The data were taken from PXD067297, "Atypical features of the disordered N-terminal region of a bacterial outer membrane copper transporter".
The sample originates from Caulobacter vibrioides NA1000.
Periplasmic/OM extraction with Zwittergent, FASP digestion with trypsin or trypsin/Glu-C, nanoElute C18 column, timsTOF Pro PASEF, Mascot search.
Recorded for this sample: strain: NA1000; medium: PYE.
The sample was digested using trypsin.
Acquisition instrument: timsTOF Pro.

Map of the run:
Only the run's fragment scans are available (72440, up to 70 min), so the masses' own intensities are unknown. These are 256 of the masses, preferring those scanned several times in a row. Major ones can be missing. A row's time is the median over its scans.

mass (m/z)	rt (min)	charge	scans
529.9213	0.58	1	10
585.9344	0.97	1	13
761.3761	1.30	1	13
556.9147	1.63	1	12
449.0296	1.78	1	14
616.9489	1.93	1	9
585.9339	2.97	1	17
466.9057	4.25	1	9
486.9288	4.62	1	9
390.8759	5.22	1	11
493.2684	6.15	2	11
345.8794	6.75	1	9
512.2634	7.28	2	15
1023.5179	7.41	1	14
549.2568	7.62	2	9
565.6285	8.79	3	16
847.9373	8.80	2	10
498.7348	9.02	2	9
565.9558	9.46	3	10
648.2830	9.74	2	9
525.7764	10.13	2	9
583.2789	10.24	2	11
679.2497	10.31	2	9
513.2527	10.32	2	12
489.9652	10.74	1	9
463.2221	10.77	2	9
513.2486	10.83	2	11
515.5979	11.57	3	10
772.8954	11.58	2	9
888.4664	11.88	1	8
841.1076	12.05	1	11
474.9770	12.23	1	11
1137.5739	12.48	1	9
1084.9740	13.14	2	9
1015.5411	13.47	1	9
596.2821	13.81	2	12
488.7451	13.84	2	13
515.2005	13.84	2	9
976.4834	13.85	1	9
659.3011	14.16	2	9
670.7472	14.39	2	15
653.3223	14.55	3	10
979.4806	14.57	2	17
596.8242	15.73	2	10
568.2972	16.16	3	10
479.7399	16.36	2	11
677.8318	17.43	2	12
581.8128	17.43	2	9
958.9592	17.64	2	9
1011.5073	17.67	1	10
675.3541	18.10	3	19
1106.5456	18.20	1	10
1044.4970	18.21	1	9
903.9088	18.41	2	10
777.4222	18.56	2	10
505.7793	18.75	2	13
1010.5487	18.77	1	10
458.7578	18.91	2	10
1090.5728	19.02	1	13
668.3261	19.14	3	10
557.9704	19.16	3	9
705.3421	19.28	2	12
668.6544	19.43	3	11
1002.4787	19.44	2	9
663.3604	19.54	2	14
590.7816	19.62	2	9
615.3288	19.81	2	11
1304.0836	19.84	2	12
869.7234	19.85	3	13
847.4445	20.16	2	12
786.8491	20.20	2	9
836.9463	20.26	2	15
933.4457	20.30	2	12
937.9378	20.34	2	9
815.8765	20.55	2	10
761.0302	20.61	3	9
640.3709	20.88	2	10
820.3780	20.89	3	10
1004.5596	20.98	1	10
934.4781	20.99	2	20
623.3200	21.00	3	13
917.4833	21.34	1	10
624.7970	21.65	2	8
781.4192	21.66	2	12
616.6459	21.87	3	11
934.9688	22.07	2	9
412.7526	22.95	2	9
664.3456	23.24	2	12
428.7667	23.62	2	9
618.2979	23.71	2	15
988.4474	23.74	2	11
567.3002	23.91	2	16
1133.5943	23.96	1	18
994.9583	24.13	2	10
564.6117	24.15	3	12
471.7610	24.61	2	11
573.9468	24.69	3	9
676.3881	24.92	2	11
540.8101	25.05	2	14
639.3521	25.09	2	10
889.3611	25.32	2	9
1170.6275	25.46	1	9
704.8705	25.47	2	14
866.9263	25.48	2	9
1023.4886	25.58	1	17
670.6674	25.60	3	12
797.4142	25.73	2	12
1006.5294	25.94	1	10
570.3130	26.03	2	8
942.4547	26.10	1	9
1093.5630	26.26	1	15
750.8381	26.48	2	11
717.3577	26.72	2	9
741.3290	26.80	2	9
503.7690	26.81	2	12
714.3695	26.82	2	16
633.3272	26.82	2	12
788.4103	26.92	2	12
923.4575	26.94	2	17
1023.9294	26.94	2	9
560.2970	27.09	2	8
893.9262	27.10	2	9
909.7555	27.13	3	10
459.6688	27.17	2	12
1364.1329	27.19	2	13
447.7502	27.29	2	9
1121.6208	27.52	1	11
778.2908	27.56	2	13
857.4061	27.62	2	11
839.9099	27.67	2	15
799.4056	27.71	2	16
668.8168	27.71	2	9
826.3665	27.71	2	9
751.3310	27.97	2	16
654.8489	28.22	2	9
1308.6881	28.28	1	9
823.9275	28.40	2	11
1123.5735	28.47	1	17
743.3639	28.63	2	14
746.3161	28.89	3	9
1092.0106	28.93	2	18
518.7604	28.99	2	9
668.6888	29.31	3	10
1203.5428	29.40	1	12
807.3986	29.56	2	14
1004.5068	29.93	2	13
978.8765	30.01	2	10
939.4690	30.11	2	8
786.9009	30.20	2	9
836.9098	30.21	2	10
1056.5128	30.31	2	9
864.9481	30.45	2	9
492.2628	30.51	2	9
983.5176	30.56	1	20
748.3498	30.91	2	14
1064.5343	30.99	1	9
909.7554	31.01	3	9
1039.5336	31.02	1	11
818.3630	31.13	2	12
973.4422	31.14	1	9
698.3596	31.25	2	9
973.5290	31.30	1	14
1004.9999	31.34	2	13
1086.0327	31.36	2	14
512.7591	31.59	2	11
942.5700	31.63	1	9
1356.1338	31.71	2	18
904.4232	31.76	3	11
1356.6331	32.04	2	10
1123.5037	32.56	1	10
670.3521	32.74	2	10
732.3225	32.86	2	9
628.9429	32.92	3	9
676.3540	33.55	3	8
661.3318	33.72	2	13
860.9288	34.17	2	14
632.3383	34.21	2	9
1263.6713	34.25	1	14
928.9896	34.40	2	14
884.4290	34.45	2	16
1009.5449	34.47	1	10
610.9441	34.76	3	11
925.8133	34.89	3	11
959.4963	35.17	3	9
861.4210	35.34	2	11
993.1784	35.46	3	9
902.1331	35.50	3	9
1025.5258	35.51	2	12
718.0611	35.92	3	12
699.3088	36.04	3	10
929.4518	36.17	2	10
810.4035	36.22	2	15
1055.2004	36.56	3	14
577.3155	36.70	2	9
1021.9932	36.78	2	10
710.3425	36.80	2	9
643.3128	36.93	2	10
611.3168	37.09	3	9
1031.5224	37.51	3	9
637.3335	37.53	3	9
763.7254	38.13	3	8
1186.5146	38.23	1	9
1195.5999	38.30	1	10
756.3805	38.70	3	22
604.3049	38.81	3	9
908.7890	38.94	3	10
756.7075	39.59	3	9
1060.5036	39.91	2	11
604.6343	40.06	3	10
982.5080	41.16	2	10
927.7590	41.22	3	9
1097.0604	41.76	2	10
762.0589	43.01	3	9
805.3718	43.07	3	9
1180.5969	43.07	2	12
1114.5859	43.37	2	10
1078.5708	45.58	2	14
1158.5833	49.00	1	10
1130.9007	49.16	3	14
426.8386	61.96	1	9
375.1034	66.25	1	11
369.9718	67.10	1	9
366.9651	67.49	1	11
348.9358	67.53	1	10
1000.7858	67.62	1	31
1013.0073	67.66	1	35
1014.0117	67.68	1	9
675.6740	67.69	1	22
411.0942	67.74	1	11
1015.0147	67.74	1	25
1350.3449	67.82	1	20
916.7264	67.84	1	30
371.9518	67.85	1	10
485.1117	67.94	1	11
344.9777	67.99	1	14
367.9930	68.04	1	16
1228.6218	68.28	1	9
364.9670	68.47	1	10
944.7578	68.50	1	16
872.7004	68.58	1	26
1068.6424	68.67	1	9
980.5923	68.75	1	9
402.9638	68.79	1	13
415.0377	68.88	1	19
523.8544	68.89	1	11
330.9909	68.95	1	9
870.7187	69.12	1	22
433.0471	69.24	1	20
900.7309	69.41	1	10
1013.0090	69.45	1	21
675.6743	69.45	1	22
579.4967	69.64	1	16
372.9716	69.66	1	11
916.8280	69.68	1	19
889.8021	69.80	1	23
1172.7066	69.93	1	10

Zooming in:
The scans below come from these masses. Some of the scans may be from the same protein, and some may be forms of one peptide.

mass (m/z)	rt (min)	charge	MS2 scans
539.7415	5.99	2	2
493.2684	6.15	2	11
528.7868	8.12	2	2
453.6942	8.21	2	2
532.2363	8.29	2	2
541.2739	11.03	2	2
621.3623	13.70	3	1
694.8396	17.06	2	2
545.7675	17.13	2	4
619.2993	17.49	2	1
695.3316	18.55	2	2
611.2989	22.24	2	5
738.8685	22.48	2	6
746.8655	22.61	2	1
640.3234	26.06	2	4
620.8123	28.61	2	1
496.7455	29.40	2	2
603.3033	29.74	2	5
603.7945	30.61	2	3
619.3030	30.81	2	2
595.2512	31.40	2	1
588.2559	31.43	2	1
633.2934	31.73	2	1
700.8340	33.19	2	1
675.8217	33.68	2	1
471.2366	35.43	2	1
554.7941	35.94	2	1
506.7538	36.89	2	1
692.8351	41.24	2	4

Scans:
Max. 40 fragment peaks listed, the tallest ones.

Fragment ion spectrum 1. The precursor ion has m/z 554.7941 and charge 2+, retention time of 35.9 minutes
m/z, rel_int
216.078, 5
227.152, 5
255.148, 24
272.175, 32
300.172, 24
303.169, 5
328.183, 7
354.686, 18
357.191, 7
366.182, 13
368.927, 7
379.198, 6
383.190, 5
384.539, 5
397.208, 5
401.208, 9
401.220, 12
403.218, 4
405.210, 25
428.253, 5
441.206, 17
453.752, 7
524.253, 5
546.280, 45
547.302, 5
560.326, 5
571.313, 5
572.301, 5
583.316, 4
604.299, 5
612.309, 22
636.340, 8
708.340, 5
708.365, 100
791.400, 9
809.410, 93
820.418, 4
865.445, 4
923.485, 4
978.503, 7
Suggested sequence: WITPGIVDAH
Confidence in the match: toss-up, 50%
Competing matches: another sequence or form [toss-up, 50%]
From: Imidazolonepropionase related amidohydrolase (CCNA_02050, A0A0H3C824), if the peptide is right
Assignments: 708.37 = y7+ | 809.41 = y8+ | 546.28 = parent-NH3++ | 272.18 = a2+ | 405.21 = y8++ | 300.17 = b2+ | 354.69 = y7++ | 441.21 = y4+ | 401.22 = b3+ | 791.40 = y8-H2O+ | 328.18 = internal IVD

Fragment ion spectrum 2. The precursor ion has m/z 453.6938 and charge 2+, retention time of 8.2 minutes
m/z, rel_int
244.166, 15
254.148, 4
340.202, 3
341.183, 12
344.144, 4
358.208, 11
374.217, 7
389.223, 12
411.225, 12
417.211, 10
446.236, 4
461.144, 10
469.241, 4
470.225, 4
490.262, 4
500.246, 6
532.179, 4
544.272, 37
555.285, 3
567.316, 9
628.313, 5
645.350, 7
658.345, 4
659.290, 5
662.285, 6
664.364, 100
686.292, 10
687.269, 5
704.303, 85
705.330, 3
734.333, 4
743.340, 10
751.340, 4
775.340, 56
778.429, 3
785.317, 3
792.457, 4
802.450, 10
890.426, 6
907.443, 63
Suggested sequence: MAC[+57.0215]GENPK
Confidence in the match: near certain, 99%
From: Imidazolonepropionase related amidohydrolase (CCNA_02050, A0A0H3C824)
Assignments: 704.30 = y6+ | 775.34 = y7+ | 544.27 = y5+ | 244.17 = y2+ | 341.18 = y3-NH3+ | 358.21 = y3+ | 686.29 = y6-H2O+ | 461.14 = internal C[+57.0215]GEN | 344.14 = y6-NH3++ | 470.23 = y4-NH3+ | 469.24 = y4-H2O+
Probable co-eluting peptide: NKPGVYTK (2+, m/z 453.76): 411.23 = y3+ | 567.32 = y5+ | 664.36 = y6+ | 792.46 = y7+

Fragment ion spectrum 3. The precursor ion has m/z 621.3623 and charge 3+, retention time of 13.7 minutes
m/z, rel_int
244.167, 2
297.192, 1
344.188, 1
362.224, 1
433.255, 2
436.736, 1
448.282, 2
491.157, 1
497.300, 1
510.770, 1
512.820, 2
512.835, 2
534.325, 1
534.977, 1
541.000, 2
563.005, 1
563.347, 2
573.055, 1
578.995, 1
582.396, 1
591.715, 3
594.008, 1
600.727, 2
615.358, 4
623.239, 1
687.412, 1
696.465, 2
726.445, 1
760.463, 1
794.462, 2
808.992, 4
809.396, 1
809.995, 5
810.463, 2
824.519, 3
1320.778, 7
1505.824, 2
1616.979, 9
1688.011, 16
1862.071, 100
Suggested sequence: SSAPAKPAEKAEIKPLPK
Confidence in the match: near certain, 99%
From: Imidazolonepropionase related amidohydrolase (CCNA_02050, A0A0H3C824)
Assignments: 1862.07 = parent+ | 1688.01 = y16+ | 1616.98 = y15+ | 1320.78 = y12+ | 808.99 = y15++ | 615.36 = parent-H2O+++ | 824.52 = y7+ | 244.17 = y2+ | 1505.82 = b15+ | 448.28 = y8++ | 760.46 = y14++ | 582.40 = y5+ | 297.19 = internal PAK | 510.77 = b11-H2O++

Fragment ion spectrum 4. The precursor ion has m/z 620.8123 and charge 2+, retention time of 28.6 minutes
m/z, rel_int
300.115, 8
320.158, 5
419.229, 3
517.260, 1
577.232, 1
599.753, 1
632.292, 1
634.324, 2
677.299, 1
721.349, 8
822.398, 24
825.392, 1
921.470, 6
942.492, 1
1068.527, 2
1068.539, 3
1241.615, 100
Suggested sequence: TAFVTSC[+57.0215]DIVK
Confidence in the match: near certain, 99%
From: Major facilitator superfamily transporter (CCNA_00025, A0A0H3C3L7)
Assignments: 822.40 = y7+ | 721.35 = y6+ | 921.47 = y8+ | 320.16 = b3+ | 1068.54 = y9+ | 419.23 = b4+ | 634.32 = y5+

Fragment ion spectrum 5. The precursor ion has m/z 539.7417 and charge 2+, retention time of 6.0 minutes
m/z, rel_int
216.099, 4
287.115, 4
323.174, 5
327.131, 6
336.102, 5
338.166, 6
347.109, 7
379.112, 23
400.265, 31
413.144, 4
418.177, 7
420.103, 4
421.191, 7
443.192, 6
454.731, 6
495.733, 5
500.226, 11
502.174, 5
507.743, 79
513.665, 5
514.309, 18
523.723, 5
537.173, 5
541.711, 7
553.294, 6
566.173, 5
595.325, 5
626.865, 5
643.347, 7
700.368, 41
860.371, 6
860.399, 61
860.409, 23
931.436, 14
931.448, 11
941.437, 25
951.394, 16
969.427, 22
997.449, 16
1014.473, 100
Suggested sequence: M[+15.9949]AC[+57.0215]GENPKR
Confidence in the match: near certain, 99%
From: Imidazolonepropionase related amidohydrolase (CCNA_02050, A0A0H3C824)
Assignments: 507.74 = parent-CH4SO++ | 700.37 = y6+ | 400.27 = y3+ | 860.41 = y7+ | 379.11 = b3+ | 514.31 = y4+ | 931.44 = y8+ | 643.35 = y5+

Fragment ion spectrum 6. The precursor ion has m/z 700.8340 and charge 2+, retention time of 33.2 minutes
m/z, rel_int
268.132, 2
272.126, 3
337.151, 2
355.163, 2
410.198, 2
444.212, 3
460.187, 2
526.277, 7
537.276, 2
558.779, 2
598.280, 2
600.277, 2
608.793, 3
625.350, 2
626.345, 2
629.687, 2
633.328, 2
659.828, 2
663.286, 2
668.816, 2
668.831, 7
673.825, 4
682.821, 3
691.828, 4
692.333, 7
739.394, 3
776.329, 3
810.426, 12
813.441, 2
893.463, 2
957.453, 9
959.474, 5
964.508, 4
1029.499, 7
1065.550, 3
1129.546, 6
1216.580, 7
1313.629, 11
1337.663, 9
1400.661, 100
Suggested sequence: SPSTAM[+15.9949]ANVFGFR
Confidence in the match: near certain, 99%
From: Imidazolonepropionase related amidohydrolase (CCNA_02050, A0A0H3C824)
Assignments: 1400.66 = parent+ | 810.43 = y7+ | 1313.63 = y12+ | 957.45 = y8+ | 692.33 = parent-NH3++ | 1216.58 = y11+ | 526.28 = y4+ | 1129.55 = y10+ | 691.83 = parent-H2O++ | 964.51 = y9-CH4SO+ | 739.39 = y6+ | 608.79 = y11++ | 776.33 = b8+ | 444.21 = b5+ | 272.13 = b3+ | 1065.55 = y10-CH4SO+ | 625.35 = y5+ | 600.28 = y11-NH3++ | 893.46 = y8-CH4SO+ | 355.16 = b4-H2O+ | 598.28 = b7-CH4SO+

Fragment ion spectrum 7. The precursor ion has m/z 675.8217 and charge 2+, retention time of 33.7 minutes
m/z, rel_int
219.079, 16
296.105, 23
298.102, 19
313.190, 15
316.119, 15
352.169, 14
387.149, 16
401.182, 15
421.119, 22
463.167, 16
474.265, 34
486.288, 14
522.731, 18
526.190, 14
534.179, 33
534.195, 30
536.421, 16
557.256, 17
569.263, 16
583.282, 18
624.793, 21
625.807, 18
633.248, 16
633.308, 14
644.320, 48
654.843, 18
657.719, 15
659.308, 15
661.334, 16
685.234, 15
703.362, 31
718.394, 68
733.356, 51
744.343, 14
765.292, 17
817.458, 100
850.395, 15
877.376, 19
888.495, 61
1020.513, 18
Suggested sequence: ADEM[+15.9949]AVMIDIAR
Confidence in the match: very likely, 90%
From: Imidazolonepropionase related amidohydrolase (CCNA_02050, A0A0H3C824)
Assignments: 817.46 = y7+ | 718.39 = y6+ | 888.50 = y8+ | 474.27 = y4+ | 534.18 = b5+ | 877.38 = b8+ | 298.10 = b3-H2O+ | 633.25 = b6+ | 316.12 = b3+

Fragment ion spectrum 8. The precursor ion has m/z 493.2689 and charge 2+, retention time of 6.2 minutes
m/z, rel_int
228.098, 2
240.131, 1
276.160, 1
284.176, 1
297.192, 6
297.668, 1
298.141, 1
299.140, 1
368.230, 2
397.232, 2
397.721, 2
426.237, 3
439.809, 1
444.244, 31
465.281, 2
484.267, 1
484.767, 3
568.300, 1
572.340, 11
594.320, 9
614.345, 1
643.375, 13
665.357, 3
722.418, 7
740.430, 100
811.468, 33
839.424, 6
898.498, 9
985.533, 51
Against scan 3, this peptide measures about 876.54 Da lighter. Moved by the same mass: that scan's y12+ to 444.24 (y4+ here), y15+ to 740.43 (y7+ here), y16+ to 811.47 (y8+ here).
Suggested sequence: SSAPAKPAEK
Confidence in the match: near certain, 99%
From: Imidazolonepropionase related amidohydrolase (CCNA_02050, A0A0H3C824)
Assignments: 740.43 = y7+ | 985.53 = parent+ | 811.47 = y8+ | 444.24 = y4+ | 643.38 = y6+ | 572.34 = y5+ | 594.32 = internal PAKPAE | 898.50 = y9+ | 722.42 = y7-H2O+ | 297.19 = internal PAK | 839.42 = b9+ | 426.24 = y4-H2O+ | 465.28 = internal PAKPA | 228.10 = b3-H2O+ | 368.23 = internal APAK | 397.23 = y8-H2O++ | 397.72 = y8-NH3++ | 484.27 = parent-H2O++ | 298.14 = internal PAE

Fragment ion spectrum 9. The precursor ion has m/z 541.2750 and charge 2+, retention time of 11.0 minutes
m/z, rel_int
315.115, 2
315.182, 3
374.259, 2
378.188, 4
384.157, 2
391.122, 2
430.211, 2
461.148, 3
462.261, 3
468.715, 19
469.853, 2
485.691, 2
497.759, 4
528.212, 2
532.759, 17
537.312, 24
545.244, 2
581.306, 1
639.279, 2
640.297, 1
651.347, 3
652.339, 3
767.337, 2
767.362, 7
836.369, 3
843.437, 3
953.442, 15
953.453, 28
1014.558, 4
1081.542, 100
Suggested sequence: KWDDYRAK
Confidence in the match: near certain, 99%
From: Imidazolonepropionase related amidohydrolase (CCNA_02050, A0A0H3C824)
Assignments: 1081.54 = parent+ | 953.45 = y7+ | 537.31 = y4+ | 468.72 = y7-NH3++ | 532.76 = parent-NH3++ | 767.36 = y6+ | 652.34 = y5+ | 315.18 = b2+ | 430.21 = b3+ | 545.24 = b4+ | 528.21 = b4-NH3+

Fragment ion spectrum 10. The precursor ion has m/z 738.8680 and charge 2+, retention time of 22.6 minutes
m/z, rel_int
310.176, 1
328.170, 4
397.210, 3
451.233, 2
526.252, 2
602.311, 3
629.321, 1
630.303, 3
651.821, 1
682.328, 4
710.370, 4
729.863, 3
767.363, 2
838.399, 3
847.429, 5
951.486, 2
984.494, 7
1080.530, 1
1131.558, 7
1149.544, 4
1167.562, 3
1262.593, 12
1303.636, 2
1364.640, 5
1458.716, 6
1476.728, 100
Suggested sequence: ITMFHHAIESYK
Confidence in the match: near certain, 99%
From: Imidazolonepropionase related amidohydrolase (CCNA_02050, A0A0H3C824)
Assignments: 1476.73 = parent+ | 1262.59 = y10+ | 984.49 = y8+ | 1131.56 = y9+ | 847.43 = y7+ | 682.33 = y11++ | 710.37 = y6+ | 328.17 = b3-H2O+ | 1149.54 = b10-H2O+ | 729.86 = parent-H2O++ | 838.40 = b7+ | 1167.56 = b10+ | 397.21 = y3+ | 602.31 = a5+ | 630.30 = b5+ | 767.36 = b6+ | 526.25 = y4+ | 951.49 = b8+ | 310.18 = y2+ | 1080.53 = b9+

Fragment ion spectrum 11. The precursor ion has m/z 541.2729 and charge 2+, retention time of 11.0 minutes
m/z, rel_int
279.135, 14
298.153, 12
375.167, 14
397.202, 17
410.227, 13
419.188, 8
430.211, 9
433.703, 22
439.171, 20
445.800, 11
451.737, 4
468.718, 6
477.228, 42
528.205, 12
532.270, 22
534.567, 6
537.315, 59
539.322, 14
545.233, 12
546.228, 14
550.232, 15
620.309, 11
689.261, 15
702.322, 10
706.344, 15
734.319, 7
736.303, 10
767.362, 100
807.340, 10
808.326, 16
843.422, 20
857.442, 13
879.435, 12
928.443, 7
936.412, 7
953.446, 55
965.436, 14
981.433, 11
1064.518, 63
Same precursor as scan 9 and at about the same time. Shared peaks include scan 9's b3+, b4+, y4+, y6+ and y7+.
Suggested sequence: KWDDYRAK
Confidence in the match: near certain, 98%
From: Imidazolonepropionase related amidohydrolase (CCNA_02050, A0A0H3C824)
Assignments: 767.36 = y6+ | 537.32 = y4+ | 953.45 = y7+ | 477.23 = y7++ | 532.27 = parent-H2O++ | 528.21 = b4-NH3+ | 545.23 = b4+ | 298.15 = b2-NH3+ | 430.21 = b3+ | 936.41 = y7-NH3+ | 468.72 = y7-NH3++

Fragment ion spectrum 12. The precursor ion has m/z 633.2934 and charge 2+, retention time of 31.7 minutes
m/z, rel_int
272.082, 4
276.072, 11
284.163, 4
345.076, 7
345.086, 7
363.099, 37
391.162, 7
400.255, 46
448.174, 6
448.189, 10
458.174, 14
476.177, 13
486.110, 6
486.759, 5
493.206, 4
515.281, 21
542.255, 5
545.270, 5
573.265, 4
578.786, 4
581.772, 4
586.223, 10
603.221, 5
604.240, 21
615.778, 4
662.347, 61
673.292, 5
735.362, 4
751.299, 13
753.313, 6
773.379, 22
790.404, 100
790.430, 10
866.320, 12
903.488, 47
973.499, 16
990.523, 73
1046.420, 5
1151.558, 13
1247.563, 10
Suggested sequence: DC[+57.0215]SLQFDPVGK
Confidence in the match: near certain, 99%
From: Major facilitator superfamily transporter (CCNA_00025, A0A0H3C3L7)
Assignments: 790.40 = y7+ | 990.52 = y9+ | 662.35 = y6+ | 903.49 = y8+ | 400.26 = y4+ | 363.10 = b3+ | 773.38 = y7-NH3+ | 604.24 = b5+ | 515.28 = y5+ | 973.50 = y9-NH3+ | 458.17 = b4-H2O+ | 476.18 = b4+ | 751.30 = b6+ | 866.32 = b7+ | 586.22 = b5-H2O+ | 345.09 = b3-H2O+ | 391.16 = internal QFD | 486.76 = y9-H2O++

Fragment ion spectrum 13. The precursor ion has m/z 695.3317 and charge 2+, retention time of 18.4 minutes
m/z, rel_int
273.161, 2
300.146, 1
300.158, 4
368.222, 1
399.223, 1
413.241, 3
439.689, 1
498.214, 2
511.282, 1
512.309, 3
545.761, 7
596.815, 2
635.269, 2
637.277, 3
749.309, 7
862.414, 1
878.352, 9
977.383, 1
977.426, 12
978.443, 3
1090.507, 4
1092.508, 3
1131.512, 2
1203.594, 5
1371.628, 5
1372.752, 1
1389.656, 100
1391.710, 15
Suggested sequence: GEILVQ[+0.9840]NHC[+57.0215]YR
Confidence in the match: near certain, 98%
From: Imidazolonepropionase related amidohydrolase (CCNA_02050, A0A0H3C824)
Assignments: 1389.66 = parent+ | 977.43 = y7+ | 878.35 = y6+ | 545.76 = y8++ | 749.31 = y5+ | 1203.59 = y9+ | 300.16 = b3+ | 1090.51 = y8+ | 413.24 = b4+ | 512.31 = b5+ | 635.27 = y4+ | 498.21 = y3+ | 439.69 = y6++

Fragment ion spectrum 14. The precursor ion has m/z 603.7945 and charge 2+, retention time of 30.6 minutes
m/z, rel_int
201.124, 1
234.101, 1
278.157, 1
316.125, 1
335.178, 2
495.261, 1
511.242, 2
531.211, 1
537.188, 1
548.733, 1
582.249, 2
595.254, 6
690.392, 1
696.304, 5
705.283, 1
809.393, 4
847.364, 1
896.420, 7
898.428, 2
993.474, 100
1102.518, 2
Suggested sequence: NVPSLTMQ[+0.9840]GMK
Confidence in the match: very likely, 95%
From: Imidazolonepropionase related amidohydrolase (CCNA_02050, A0A0H3C824)
Assignments: 993.47 = y9+ | 896.42 = y8+ | 595.25 = y5+ | 696.30 = y6+ | 809.39 = y7+ | 335.18 = y3+ | 278.16 = y2+ | 201.12 = internal SL

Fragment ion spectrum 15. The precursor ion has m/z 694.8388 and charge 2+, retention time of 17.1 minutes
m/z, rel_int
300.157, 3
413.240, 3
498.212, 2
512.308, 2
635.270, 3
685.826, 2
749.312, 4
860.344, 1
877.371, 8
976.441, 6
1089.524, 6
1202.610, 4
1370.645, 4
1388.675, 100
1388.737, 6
Against scan 13, the neutral mass is about 0.99 Da lighter. The peaks in common include that scan's b3+, b4+, b5+, y3+, y4+ and y5+. Shifted by that mass: that scan's y6+ to 877.37, y7+ to 976.44, y8+ to 1089.52, y9+ to 1202.61.
Suggested sequence: GEILVQNHC[+57.0215]YR
Confidence in the match: near certain, 99%
From: Imidazolonepropionase related amidohydrolase (CCNA_02050, A0A0H3C824)
Assignments: 1388.68 = parent+ | 877.37 = y6+ | 1089.52 = y8+ | 976.44 = y7+ | 1202.61 = y9+ | 749.31 = y5+ | 300.16 = b3+ | 413.24 = b4+ | 635.27 = y4+ | 498.21 = y3+ | 512.31 = b5+ | 860.34 = y6-NH3+

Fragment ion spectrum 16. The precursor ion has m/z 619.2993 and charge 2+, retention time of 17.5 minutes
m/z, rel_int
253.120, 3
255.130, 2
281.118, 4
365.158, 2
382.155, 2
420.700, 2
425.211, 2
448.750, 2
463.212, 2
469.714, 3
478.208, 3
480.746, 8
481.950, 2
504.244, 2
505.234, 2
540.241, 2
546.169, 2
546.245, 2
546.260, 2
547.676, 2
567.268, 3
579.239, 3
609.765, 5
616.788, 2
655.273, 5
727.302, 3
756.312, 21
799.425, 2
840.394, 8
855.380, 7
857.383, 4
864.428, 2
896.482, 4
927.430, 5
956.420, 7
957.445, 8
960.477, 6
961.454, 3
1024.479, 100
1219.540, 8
Compared with scan 14, the neutral mass is about 31.01 Da heavier. Moved by the same mass: scan 14's y7+ to 840.39, y8+ to 927.43, y9+ to 1024.48.
Suggested sequence: NVPSLTM[+15.9949]QGM[+15.9949]K
Confidence in the match: very likely, 90%
From: Imidazolonepropionase related amidohydrolase (CCNA_02050, A0A0H3C824)
Assignments: 1024.48 = y9+ | 840.39 = y7+ | 960.48 = y9-CH4SO+ | 927.43 = y8+ | 546.26 = internal PSLTM[+15.9949] | 420.70 = y7++

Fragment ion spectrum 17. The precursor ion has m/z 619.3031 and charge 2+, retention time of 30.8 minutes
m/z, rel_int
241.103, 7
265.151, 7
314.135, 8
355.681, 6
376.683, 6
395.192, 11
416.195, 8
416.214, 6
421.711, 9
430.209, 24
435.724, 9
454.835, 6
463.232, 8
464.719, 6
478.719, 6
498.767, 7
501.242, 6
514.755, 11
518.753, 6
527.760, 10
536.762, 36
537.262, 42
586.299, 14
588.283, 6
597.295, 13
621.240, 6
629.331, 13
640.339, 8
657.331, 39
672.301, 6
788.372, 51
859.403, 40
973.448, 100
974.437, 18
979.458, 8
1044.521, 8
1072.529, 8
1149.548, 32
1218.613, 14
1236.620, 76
Suggested sequence: GRSPSTAMANVF
Confidence in the match: near certain, 99%
From: Imidazolonepropionase related amidohydrolase (CCNA_02050, A0A0H3C824)
Assignments: 973.45 = b10+ | 788.37 = b8+ | 537.26 = b11++ 13C | 859.40 = b9+ | 657.33 = b7+ | 536.76 = b11++ | 430.21 = b9++ | 586.30 = b6+ | 527.76 = b11-H2O++ | 1044.52 = a11+ | 416.20 = internal MANV | 1072.53 = b11+ | 265.15 = y2+ | 478.72 = b10-NH3++

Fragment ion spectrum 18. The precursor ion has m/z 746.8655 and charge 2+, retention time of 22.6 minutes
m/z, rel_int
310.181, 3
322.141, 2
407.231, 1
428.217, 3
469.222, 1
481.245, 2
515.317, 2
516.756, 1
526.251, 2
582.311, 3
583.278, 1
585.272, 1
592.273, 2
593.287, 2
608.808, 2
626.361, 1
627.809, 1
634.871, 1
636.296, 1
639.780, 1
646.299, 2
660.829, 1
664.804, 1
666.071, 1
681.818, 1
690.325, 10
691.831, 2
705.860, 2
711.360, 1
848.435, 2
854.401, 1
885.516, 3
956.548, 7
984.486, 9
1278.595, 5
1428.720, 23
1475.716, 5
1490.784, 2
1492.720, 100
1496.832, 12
Compared with scan 10, the neutral mass is about 15.99 Da heavier. Recurring here: scan 10's y2+, y4+ and y8+. Moved by the same mass, divided by the ion's charge: that scan's b5+ to 646.30, b7+ to 854.40, y10+ to 1278.60, y11++ to 690.33.
Suggested sequence: ITM[+15.9949]FHHAIESYK
Confidence in the match: near certain, 99%
From: Imidazolonepropionase related amidohydrolase (CCNA_02050, A0A0H3C824)
Assignments: 1492.72 = parent+ | 690.33 = y11++ | 984.49 = y8+ | 1278.60 = y10+ | 310.18 = y2+ | 592.27 = b10++ | 646.30 = b5+ | 526.25 = y4+ | 681.82 = y11-NH3++ | 854.40 = b7+ | 583.28 = b10-H2O++ | 664.80 = b11-H2O++

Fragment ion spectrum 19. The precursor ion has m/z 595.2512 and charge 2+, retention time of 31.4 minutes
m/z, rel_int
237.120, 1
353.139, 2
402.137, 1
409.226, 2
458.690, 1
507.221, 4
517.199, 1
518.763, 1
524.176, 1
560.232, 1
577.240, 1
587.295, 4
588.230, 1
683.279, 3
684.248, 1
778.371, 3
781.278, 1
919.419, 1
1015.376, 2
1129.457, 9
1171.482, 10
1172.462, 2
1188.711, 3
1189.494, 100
Suggested sequence: AWIDAADYAR plus a calcium ion in place of two protons (+37.947 Da), site not determined
Confidence in the match: long shot, 30%
Competing matches: another sequence or form [likely, 70%]
From: Imidazolonepropionase related amidohydrolase (CCNA_02050, A0A0H3C824), if the peptide is right
Assignments: 1189.49 = parent+ | 507.22 = y4-NH3+ | 409.23 = y3+ | 1015.38 = b9+ | 781.28 = b7+ | 524.18 = b4+

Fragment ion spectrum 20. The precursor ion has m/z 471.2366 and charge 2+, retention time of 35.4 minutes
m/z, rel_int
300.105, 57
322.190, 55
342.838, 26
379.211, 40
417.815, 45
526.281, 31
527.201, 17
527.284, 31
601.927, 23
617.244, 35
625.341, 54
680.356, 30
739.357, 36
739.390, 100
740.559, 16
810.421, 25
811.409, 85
Relative to scan 6, this peptide measures about 459.19 Da lighter. The peaks in common include scan 6's y4+, y5+, y6+ and y7+.
Suggested sequence: MANVFGFR
Confidence in the match: near certain, 99%
From: Imidazolonepropionase related amidohydrolase (CCNA_02050, A0A0H3C824)
Assignments: 739.39 = y6+ | 300.11 = b3-NH3+ | 322.19 = y2+ | 625.34 = y5+ | 379.21 = y3+ | 526.28 = y4+ | 810.42 = y7+

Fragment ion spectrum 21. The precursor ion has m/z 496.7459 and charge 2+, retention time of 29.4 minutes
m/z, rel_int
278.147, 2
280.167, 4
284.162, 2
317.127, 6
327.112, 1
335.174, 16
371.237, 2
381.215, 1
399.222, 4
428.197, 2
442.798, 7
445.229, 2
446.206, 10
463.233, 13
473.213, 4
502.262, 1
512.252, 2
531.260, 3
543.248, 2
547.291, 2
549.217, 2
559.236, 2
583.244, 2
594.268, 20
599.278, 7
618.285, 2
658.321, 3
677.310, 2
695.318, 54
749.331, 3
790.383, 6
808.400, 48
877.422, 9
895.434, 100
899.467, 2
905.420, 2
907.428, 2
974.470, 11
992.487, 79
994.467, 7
Suggested sequence: PSLTMQGMK
Confidence in the match: near certain, 99%
From: Imidazolonepropionase related amidohydrolase (CCNA_02050, A0A0H3C824)
Assignments: 895.43 = y8+ | 992.49 = parent+ | 695.32 = y6+ | 808.40 = y7+ | 594.27 = y5+ | 335.17 = y3+ | 463.23 = y4+ | 446.21 = y4-NH3+ | 877.42 = y8-H2O+ | 317.13 = internal MQG | 790.38 = y7-H2O+ | 280.17 = b3-H2O+ | 399.22 = b4+ | 658.32 = b6+ | 512.25 = b5-H2O+ | 677.31 = y6-H2O+ | 381.22 = b4-H2O+

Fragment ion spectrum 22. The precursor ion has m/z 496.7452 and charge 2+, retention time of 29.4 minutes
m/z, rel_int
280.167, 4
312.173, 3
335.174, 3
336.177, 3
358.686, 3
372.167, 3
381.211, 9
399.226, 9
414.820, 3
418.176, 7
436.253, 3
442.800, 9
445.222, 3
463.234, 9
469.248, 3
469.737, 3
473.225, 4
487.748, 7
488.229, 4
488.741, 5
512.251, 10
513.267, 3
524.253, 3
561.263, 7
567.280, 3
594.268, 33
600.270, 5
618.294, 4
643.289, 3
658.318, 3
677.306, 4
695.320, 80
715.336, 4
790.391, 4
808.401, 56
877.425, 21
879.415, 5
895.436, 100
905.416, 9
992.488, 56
The same precursor as scan 21 and at about the same time. Shared peaks include that scan's b4+, b6+, y3+, y4+, y5+, y6+, y7+ and y8+.
Suggested sequence: PSLTMQGMK
Confidence in the match: near certain, 99%
From: Imidazolonepropionase related amidohydrolase (CCNA_02050, A0A0H3C824)
Assignments: 895.44 = y8+ | 695.32 = y6+ | 992.49 = parent+ | 808.40 = y7+ | 594.27 = y5+ | 877.43 = y8-H2O+ | 512.25 = b5-H2O+ | 463.23 = y4+ | 399.23 = b4+ | 381.21 = b4-H2O+ | 487.75 = parent-H2O++ | 418.18 = internal TMQG | 677.31 = y6-H2O+ | 488.23 = parent-NH3++ | 790.39 = y7-H2O+ | 715.34 = b7+ | 280.17 = b3-H2O+ | 658.32 = b6+ | 335.17 = y3+ | 445.22 = y4-H2O+

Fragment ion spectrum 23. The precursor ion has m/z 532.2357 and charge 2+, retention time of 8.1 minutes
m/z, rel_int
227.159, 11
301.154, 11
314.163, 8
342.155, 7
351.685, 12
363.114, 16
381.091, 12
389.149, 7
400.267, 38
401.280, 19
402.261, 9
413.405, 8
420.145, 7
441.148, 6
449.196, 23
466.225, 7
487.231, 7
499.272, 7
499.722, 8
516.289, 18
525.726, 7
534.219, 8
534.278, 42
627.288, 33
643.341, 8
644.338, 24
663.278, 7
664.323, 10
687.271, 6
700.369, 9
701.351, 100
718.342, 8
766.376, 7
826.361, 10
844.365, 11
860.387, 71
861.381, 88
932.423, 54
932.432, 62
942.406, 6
Against scan 2, the neutral mass is about 157.08 Da heavier. Moved by the same mass: scan 2's y5+ to 701.35 (y6+ here), y6+ to 861.38 (y7+ here), y7+ to 932.42 (y8+ here).
Suggested sequence: MAC[+57.0215]GEN[+0.9840]PKR
Confidence in the match: near certain, 98%
From: Imidazolonepropionase related amidohydrolase (CCNA_02050, A0A0H3C824)
Assignments: 701.35 = y6+ | 861.38 = y7+ | 932.42 = y8+ | 400.27 = y3+ | 644.34 = y5+ | 363.11 = b3+ | 844.37 = y7-NH3+ | 314.16 = y5-NH3++ | 420.15 = b4+

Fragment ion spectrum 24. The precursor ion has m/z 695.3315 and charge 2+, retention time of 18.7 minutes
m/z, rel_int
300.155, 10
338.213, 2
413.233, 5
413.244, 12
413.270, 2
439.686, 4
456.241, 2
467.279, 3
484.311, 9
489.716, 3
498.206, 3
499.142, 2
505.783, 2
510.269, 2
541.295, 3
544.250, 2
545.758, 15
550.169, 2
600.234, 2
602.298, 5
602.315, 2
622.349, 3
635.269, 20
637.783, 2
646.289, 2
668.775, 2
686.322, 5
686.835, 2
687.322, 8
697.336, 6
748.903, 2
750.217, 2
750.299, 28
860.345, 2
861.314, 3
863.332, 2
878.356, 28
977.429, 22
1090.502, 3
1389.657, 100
The same precursor as scan 13 and at about the same time. A modification may sit on another residue here, which would move the fragments between the two sites. Shared peaks include scan 13's b4+, y3+, y4+, y6+, y6++, y7+, y8+ and y8++.
Suggested sequence: GEILVQN[+0.9840]HC[+57.0215]YR
Confidence in the match: near certain, 98%
From: Imidazolonepropionase related amidohydrolase (CCNA_02050, A0A0H3C824)
Assignments: 1389.66 = parent+ | 750.30 = y5+ | 878.36 = y6+ | 977.43 = y7+ | 635.27 = y4+ | 545.76 = y8++ | 413.24 = b4+ | 300.16 = b3+ | 686.32 = parent-H2O++ | 602.30 = y9++ | 439.69 = y6++ | 1090.50 = y8+ | 622.35 = b6-H2O+ | 498.21 = y3+ | 861.31 = y6-NH3+ | 456.24 = internal LVQN[+0.9840]

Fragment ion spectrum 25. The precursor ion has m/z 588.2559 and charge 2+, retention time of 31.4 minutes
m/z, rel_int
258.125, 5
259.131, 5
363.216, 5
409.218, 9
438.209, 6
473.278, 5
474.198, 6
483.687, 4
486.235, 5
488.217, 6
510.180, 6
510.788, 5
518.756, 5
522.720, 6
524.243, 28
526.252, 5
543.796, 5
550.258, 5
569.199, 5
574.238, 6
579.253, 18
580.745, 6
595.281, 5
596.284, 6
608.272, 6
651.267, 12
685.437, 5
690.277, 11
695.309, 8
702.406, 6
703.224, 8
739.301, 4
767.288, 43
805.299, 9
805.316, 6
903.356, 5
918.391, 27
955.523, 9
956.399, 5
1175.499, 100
Suggested sequence: not identified

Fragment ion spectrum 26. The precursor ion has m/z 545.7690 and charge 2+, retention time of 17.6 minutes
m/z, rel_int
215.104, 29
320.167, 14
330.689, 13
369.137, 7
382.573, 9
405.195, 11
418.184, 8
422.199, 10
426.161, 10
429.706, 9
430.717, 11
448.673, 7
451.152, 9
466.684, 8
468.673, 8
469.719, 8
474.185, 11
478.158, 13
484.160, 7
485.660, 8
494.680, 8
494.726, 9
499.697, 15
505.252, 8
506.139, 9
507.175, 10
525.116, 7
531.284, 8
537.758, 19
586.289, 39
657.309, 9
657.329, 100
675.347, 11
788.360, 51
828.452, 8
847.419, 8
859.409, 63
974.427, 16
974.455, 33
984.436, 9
Against scan 17, this peptide measures about 147.07 Da lighter. Shared peaks include scan 17's b6+, b7+, b8+ and b9+.
Suggested sequence: GRSPSTAMANV
Confidence in the match: likely, 65%
Competing matches: another sequence or form [long shot, 35%]
From: Imidazolonepropionase related amidohydrolase (CCNA_02050, A0A0H3C824), if the peptide is right
Assignments: 657.33 = b7+ | 859.41 = b9+ | 788.36 = b8+ | 586.29 = b6+ | 215.10 = y2-NH3+ | 320.17 = b7-H2O++ | 505.25 = y5+

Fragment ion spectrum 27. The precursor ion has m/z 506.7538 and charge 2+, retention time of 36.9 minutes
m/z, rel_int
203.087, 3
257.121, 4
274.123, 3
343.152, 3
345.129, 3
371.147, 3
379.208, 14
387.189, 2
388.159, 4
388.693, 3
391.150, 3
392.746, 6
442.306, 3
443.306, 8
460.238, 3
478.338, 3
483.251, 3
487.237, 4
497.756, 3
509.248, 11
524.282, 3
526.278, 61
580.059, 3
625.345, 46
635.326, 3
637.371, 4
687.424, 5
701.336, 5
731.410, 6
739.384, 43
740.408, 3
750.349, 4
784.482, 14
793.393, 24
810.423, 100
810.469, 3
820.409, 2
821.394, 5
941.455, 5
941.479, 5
Against scan 20, this peptide measures about 71.03 Da heavier. Recurring here: scan 20's y3+, y4+, y5+, y6+ and y7+.
Suggested sequence: AMANVFGFR
Confidence in the match: near certain, 99%
From: Imidazolonepropionase related amidohydrolase (CCNA_02050, A0A0H3C824)
Assignments: 810.42 = y7+ | 526.28 = y4+ | 625.35 = y5+ | 739.38 = y6+ | 793.39 = y7-NH3+ | 379.21 = y3+ | 509.25 = y4-NH3+ | 941.46 = y8+ | 487.24 = b5+ | 388.16 = b4+ | 497.76 = parent-H2O++ | 274.12 = b3+ | 203.09 = b2+

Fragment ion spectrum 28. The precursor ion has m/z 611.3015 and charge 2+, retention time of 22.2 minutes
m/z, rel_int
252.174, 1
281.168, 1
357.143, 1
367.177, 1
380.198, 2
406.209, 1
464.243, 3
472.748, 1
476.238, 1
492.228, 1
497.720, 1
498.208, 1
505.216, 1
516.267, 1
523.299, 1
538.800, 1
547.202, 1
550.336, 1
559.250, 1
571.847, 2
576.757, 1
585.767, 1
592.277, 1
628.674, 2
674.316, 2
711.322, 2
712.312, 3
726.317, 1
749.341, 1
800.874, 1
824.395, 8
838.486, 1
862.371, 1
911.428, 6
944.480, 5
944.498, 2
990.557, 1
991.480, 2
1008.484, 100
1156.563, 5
Against scan 16, this peptide measures about 16.00 Da lighter. Shifted by that mass: scan 16's y7+ to 824.40, y8+ to 911.43, y9+ to 1008.48.
Suggested sequence: NVPSLTM[+15.9949]QGMK
Confidence in the match: likely, 65%
Competing matches: NVPSLTMQGM[+15.9949]K [long shot, 25%]
The fragments leave the site open.
From: Imidazolonepropionase related amidohydrolase (CCNA_02050, A0A0H3C824)
Assignments for the first candidate: 1008.48 = y9+ | 824.40 = y7+ | 911.43 = y8+ | 711.32 = y6+ | 674.32 = internal PSLTM[+15.9949]Q | 380.20 = b4-H2O+

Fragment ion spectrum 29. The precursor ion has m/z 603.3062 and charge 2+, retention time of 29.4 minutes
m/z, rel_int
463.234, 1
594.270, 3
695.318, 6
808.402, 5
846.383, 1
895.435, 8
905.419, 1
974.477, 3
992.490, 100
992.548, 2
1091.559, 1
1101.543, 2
Relative to scan 14, the neutral mass is about 0.98 Da lighter. Shifted by that mass: scan 14's y5+ to 594.27, y6+ to 695.32, y7+ to 808.40, y8+ to 895.44, y9+ to 992.49.
Suggested sequence: NVPSLTMQGMK
Confidence in the match: near certain, 99%
From: Imidazolonepropionase related amidohydrolase (CCNA_02050, A0A0H3C824)
Assignments: 992.49 = y9+ | 895.44 = y8+ | 695.32 = y6+ | 808.40 = y7+ | 974.48 = y9-H2O+ | 594.27 = y5+ | 1091.56 = y10+ | 463.23 = y4+

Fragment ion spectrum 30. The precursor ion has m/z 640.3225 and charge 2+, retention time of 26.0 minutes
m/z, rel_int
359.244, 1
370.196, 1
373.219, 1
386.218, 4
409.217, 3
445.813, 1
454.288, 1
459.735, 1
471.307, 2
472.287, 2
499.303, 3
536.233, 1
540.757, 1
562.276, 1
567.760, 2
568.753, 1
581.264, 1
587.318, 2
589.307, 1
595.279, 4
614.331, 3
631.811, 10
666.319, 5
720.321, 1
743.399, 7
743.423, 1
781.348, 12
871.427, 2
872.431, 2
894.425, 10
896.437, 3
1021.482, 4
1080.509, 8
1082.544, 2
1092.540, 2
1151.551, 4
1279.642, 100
Suggested sequence: KAWIDAADYAR
Confidence in the match: near certain, 99%
From: Imidazolonepropionase related amidohydrolase (CCNA_02050, A0A0H3C824)
Assignments: 1279.64 = parent+ | 781.35 = y7+ | 631.81 = parent-NH3++ | 894.43 = y8+ | 1080.51 = y9+ | 666.32 = y6+ | 1151.55 = y10+ | 386.22 = b3+ | 595.28 = y5+ | 614.33 = b5+ | 499.30 = b4+ | 409.22 = y3+ | 471.31 = a4+ | 871.43 = b8+ | 567.76 = y10-NH3++ | 370.20 = b7-NH3++ | 540.76 = y9++

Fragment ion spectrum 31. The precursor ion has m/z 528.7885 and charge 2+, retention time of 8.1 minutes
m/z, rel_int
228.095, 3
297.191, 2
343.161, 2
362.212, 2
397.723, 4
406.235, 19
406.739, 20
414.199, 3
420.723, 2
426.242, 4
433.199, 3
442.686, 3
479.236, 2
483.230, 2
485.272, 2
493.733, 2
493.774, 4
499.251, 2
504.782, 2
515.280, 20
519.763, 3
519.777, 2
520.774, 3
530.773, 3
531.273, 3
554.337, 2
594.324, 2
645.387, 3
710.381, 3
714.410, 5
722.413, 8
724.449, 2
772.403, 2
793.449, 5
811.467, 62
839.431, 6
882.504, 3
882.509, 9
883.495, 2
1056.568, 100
Against scan 8, this peptide measures about 71.04 Da heavier. Shared peaks include that scan's b9+. Moved by the same mass: that scan's y4+ to 515.28 (y5+ here), y6+ to 714.41 (y7+ here), y7+ to 811.47 (y8+ here), y8+ to 882.50 (y9+ here).
Suggested sequence: SSAPAKPAEKA
Confidence in the match: near certain, 99%
From: Imidazolonepropionase related amidohydrolase (CCNA_02050, A0A0H3C824)
Assignments: 1056.57 = parent+ | 811.47 = y8+ | 515.28 = y5+ | 406.24 = y8++ | 839.43 = b9+ | 714.41 = y7+ | 793.45 = y8-H2O+ | 397.72 = y8-NH3++ | 414.20 = b5+ | 882.50 = y9+ | 228.10 = b3-H2O+ | 710.38 = b8+ | 343.16 = b4+ | 297.19 = internal PAK | 594.32 = internal PAKPAE | 485.27 = y10++ | 519.78 = parent-H2O++

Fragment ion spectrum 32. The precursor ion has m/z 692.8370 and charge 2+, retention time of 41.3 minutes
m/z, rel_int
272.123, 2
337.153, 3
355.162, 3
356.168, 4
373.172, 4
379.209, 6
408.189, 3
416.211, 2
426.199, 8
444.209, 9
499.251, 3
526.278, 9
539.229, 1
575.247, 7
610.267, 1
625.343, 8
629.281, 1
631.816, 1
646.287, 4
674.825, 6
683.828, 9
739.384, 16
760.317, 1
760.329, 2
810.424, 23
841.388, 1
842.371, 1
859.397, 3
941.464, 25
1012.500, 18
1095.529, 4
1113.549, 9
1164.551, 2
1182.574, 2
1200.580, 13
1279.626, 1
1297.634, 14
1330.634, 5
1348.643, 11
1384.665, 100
Compared with scan 6, this peptide measures about 15.99 Da lighter. The peaks in common include that scan's b3+, b5+, y4+, y5+, y6+ and y7+. Shifted by that mass: scan 6's b8+ to 760.33, y8+ to 941.46, y10+ to 1113.55, y11+ to 1200.58, y12+ to 1297.63.
Suggested sequence: SPSTAMANVFGFR
Confidence in the match: near certain, 99%
From: Imidazolonepropionase related amidohydrolase (CCNA_02050, A0A0H3C824)
Assignments: 1384.67 = parent+ | 941.46 = y8+ | 810.42 = y7+ | 1012.50 = y9+ | 739.38 = y6+ | 1297.63 = y12+ | 1200.58 = y11+ | 683.83 = parent-H2O++ | 1113.55 = y10+ | 444.21 = b5+ | 526.28 = y4+ | 625.34 = y5+ | 426.20 = b5-H2O+ | 575.25 = b6+ | 379.21 = y3+ | 646.29 = b7+ | 1095.53 = y10-H2O+ | 373.17 = b4+ | 355.16 = b4-H2O+ | 859.40 = b9+ | 1182.57 = y11-H2O+ | 760.33 = b8+ | 416.21 = a5+ | 272.12 = b3+ | 1279.63 = y12-H2O+ | 842.37 = b9-NH3+ | 841.39 = b9-H2O+

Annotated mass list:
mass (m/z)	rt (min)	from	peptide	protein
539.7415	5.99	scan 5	M[+15.9949]AC[+57.0215]GENPKR	Imidazolonepropionase related amidohydrolase (A0A0H3C824)
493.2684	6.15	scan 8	SSAPAKPAEK	Imidazolonepropionase related amidohydrolase (A0A0H3C824)
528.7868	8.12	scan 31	SSAPAKPAEKA	Imidazolonepropionase related amidohydrolase (A0A0H3C824)
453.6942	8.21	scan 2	MAC[+57.0215]GENPK	Imidazolonepropionase related amidohydrolase (A0A0H3C824)
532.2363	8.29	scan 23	MAC[+57.0215]GEN[+0.9840]PKR	Imidazolonepropionase related amidohydrolase (A0A0H3C824)
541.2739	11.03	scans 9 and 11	KWDDYRAK	Imidazolonepropionase related amidohydrolase (A0A0H3C824)
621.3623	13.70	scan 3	SSAPAKPAEKAEIKPLPK	Imidazolonepropionase related amidohydrolase (A0A0H3C824)
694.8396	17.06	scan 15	GEILVQNHC[+57.0215]YR	Imidazolonepropionase related amidohydrolase (A0A0H3C824)
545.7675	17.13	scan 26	GRSPSTAMANV (uncertain)	Imidazolonepropionase related amidohydrolase (A0A0H3C824), if the peptide is right
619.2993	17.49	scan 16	NVPSLTM[+15.9949]QGM[+15.9949]K	Imidazolonepropionase related amidohydrolase (A0A0H3C824)
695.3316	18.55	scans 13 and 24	GEILVQN[+0.9840]HC[+57.0215]YR	Imidazolonepropionase related amidohydrolase (A0A0H3C824)
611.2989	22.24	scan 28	NVPSLTM[+15.9949]QGMK (site uncertain)	Imidazolonepropionase related amidohydrolase (A0A0H3C824)
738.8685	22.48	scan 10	ITMFHHAIESYK	Imidazolonepropionase related amidohydrolase (A0A0H3C824)
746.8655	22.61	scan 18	ITM[+15.9949]FHHAIESYK	Imidazolonepropionase related amidohydrolase (A0A0H3C824)
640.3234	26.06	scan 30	KAWIDAADYAR	Imidazolonepropionase related amidohydrolase (A0A0H3C824)
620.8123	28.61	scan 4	TAFVTSC[+57.0215]DIVK	Major facilitator superfamily transporter (A0A0H3C3L7)
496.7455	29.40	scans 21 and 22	PSLTMQGMK	Imidazolonepropionase related amidohydrolase (A0A0H3C824)
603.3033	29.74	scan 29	NVPSLTMQGMK	Imidazolonepropionase related amidohydrolase (A0A0H3C824)
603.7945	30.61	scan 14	NVPSLTMQ[+0.9840]GMK	Imidazolonepropionase related amidohydrolase (A0A0H3C824)
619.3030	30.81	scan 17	GRSPSTAMANVF	Imidazolonepropionase related amidohydrolase (A0A0H3C824)
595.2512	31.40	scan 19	AWIDAADYAR + a calcium ion in place of two protons (+37.947 Da) (site open) (only a guess)	Imidazolonepropionase related amidohydrolase (A0A0H3C824), if the peptide is right
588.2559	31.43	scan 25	unlabelled	-
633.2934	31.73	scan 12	DC[+57.0215]SLQFDPVGK	Major facilitator superfamily transporter (A0A0H3C3L7)
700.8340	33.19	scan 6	SPSTAM[+15.9949]ANVFGFR	Imidazolonepropionase related amidohydrolase (A0A0H3C824)
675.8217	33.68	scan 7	ADEM[+15.9949]AVMIDIAR	Imidazolonepropionase related amidohydrolase (A0A0H3C824)
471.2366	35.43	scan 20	MANVFGFR	Imidazolonepropionase related amidohydrolase (A0A0H3C824)
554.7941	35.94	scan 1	WITPGIVDAH (uncertain)	Imidazolonepropionase related amidohydrolase (A0A0H3C824), if the peptide is right
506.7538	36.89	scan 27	AMANVFGFR	Imidazolonepropionase related amidohydrolase (A0A0H3C824)
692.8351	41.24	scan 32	SPSTAMANVFGFR	Imidazolonepropionase related amidohydrolase (A0A0H3C824)

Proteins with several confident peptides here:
- Scans 2, 3, 5, 6, 7, 8, 9, 10, 11, 13, 14, 15, 16, 17, 18, 20, 21, 22, 23, 24, 27, 28, 29, 30, 31 and 32: 16 peptides of Imidazolonepropionase related amidohydrolase (CCNA_02050, A0A0H3C824). These scans cover residues 32-49, 201-211, 221-229, 235-268, 293-315 and 321-332 of its 489 residues. Scans 1, 19 and 26 may belong here too.
- Scans 4 and 12: 2 peptides of Major facilitator superfamily transporter (CCNA_00025, A0A0H3C3L7). These scans cover residues 357-378 of its 550 residues.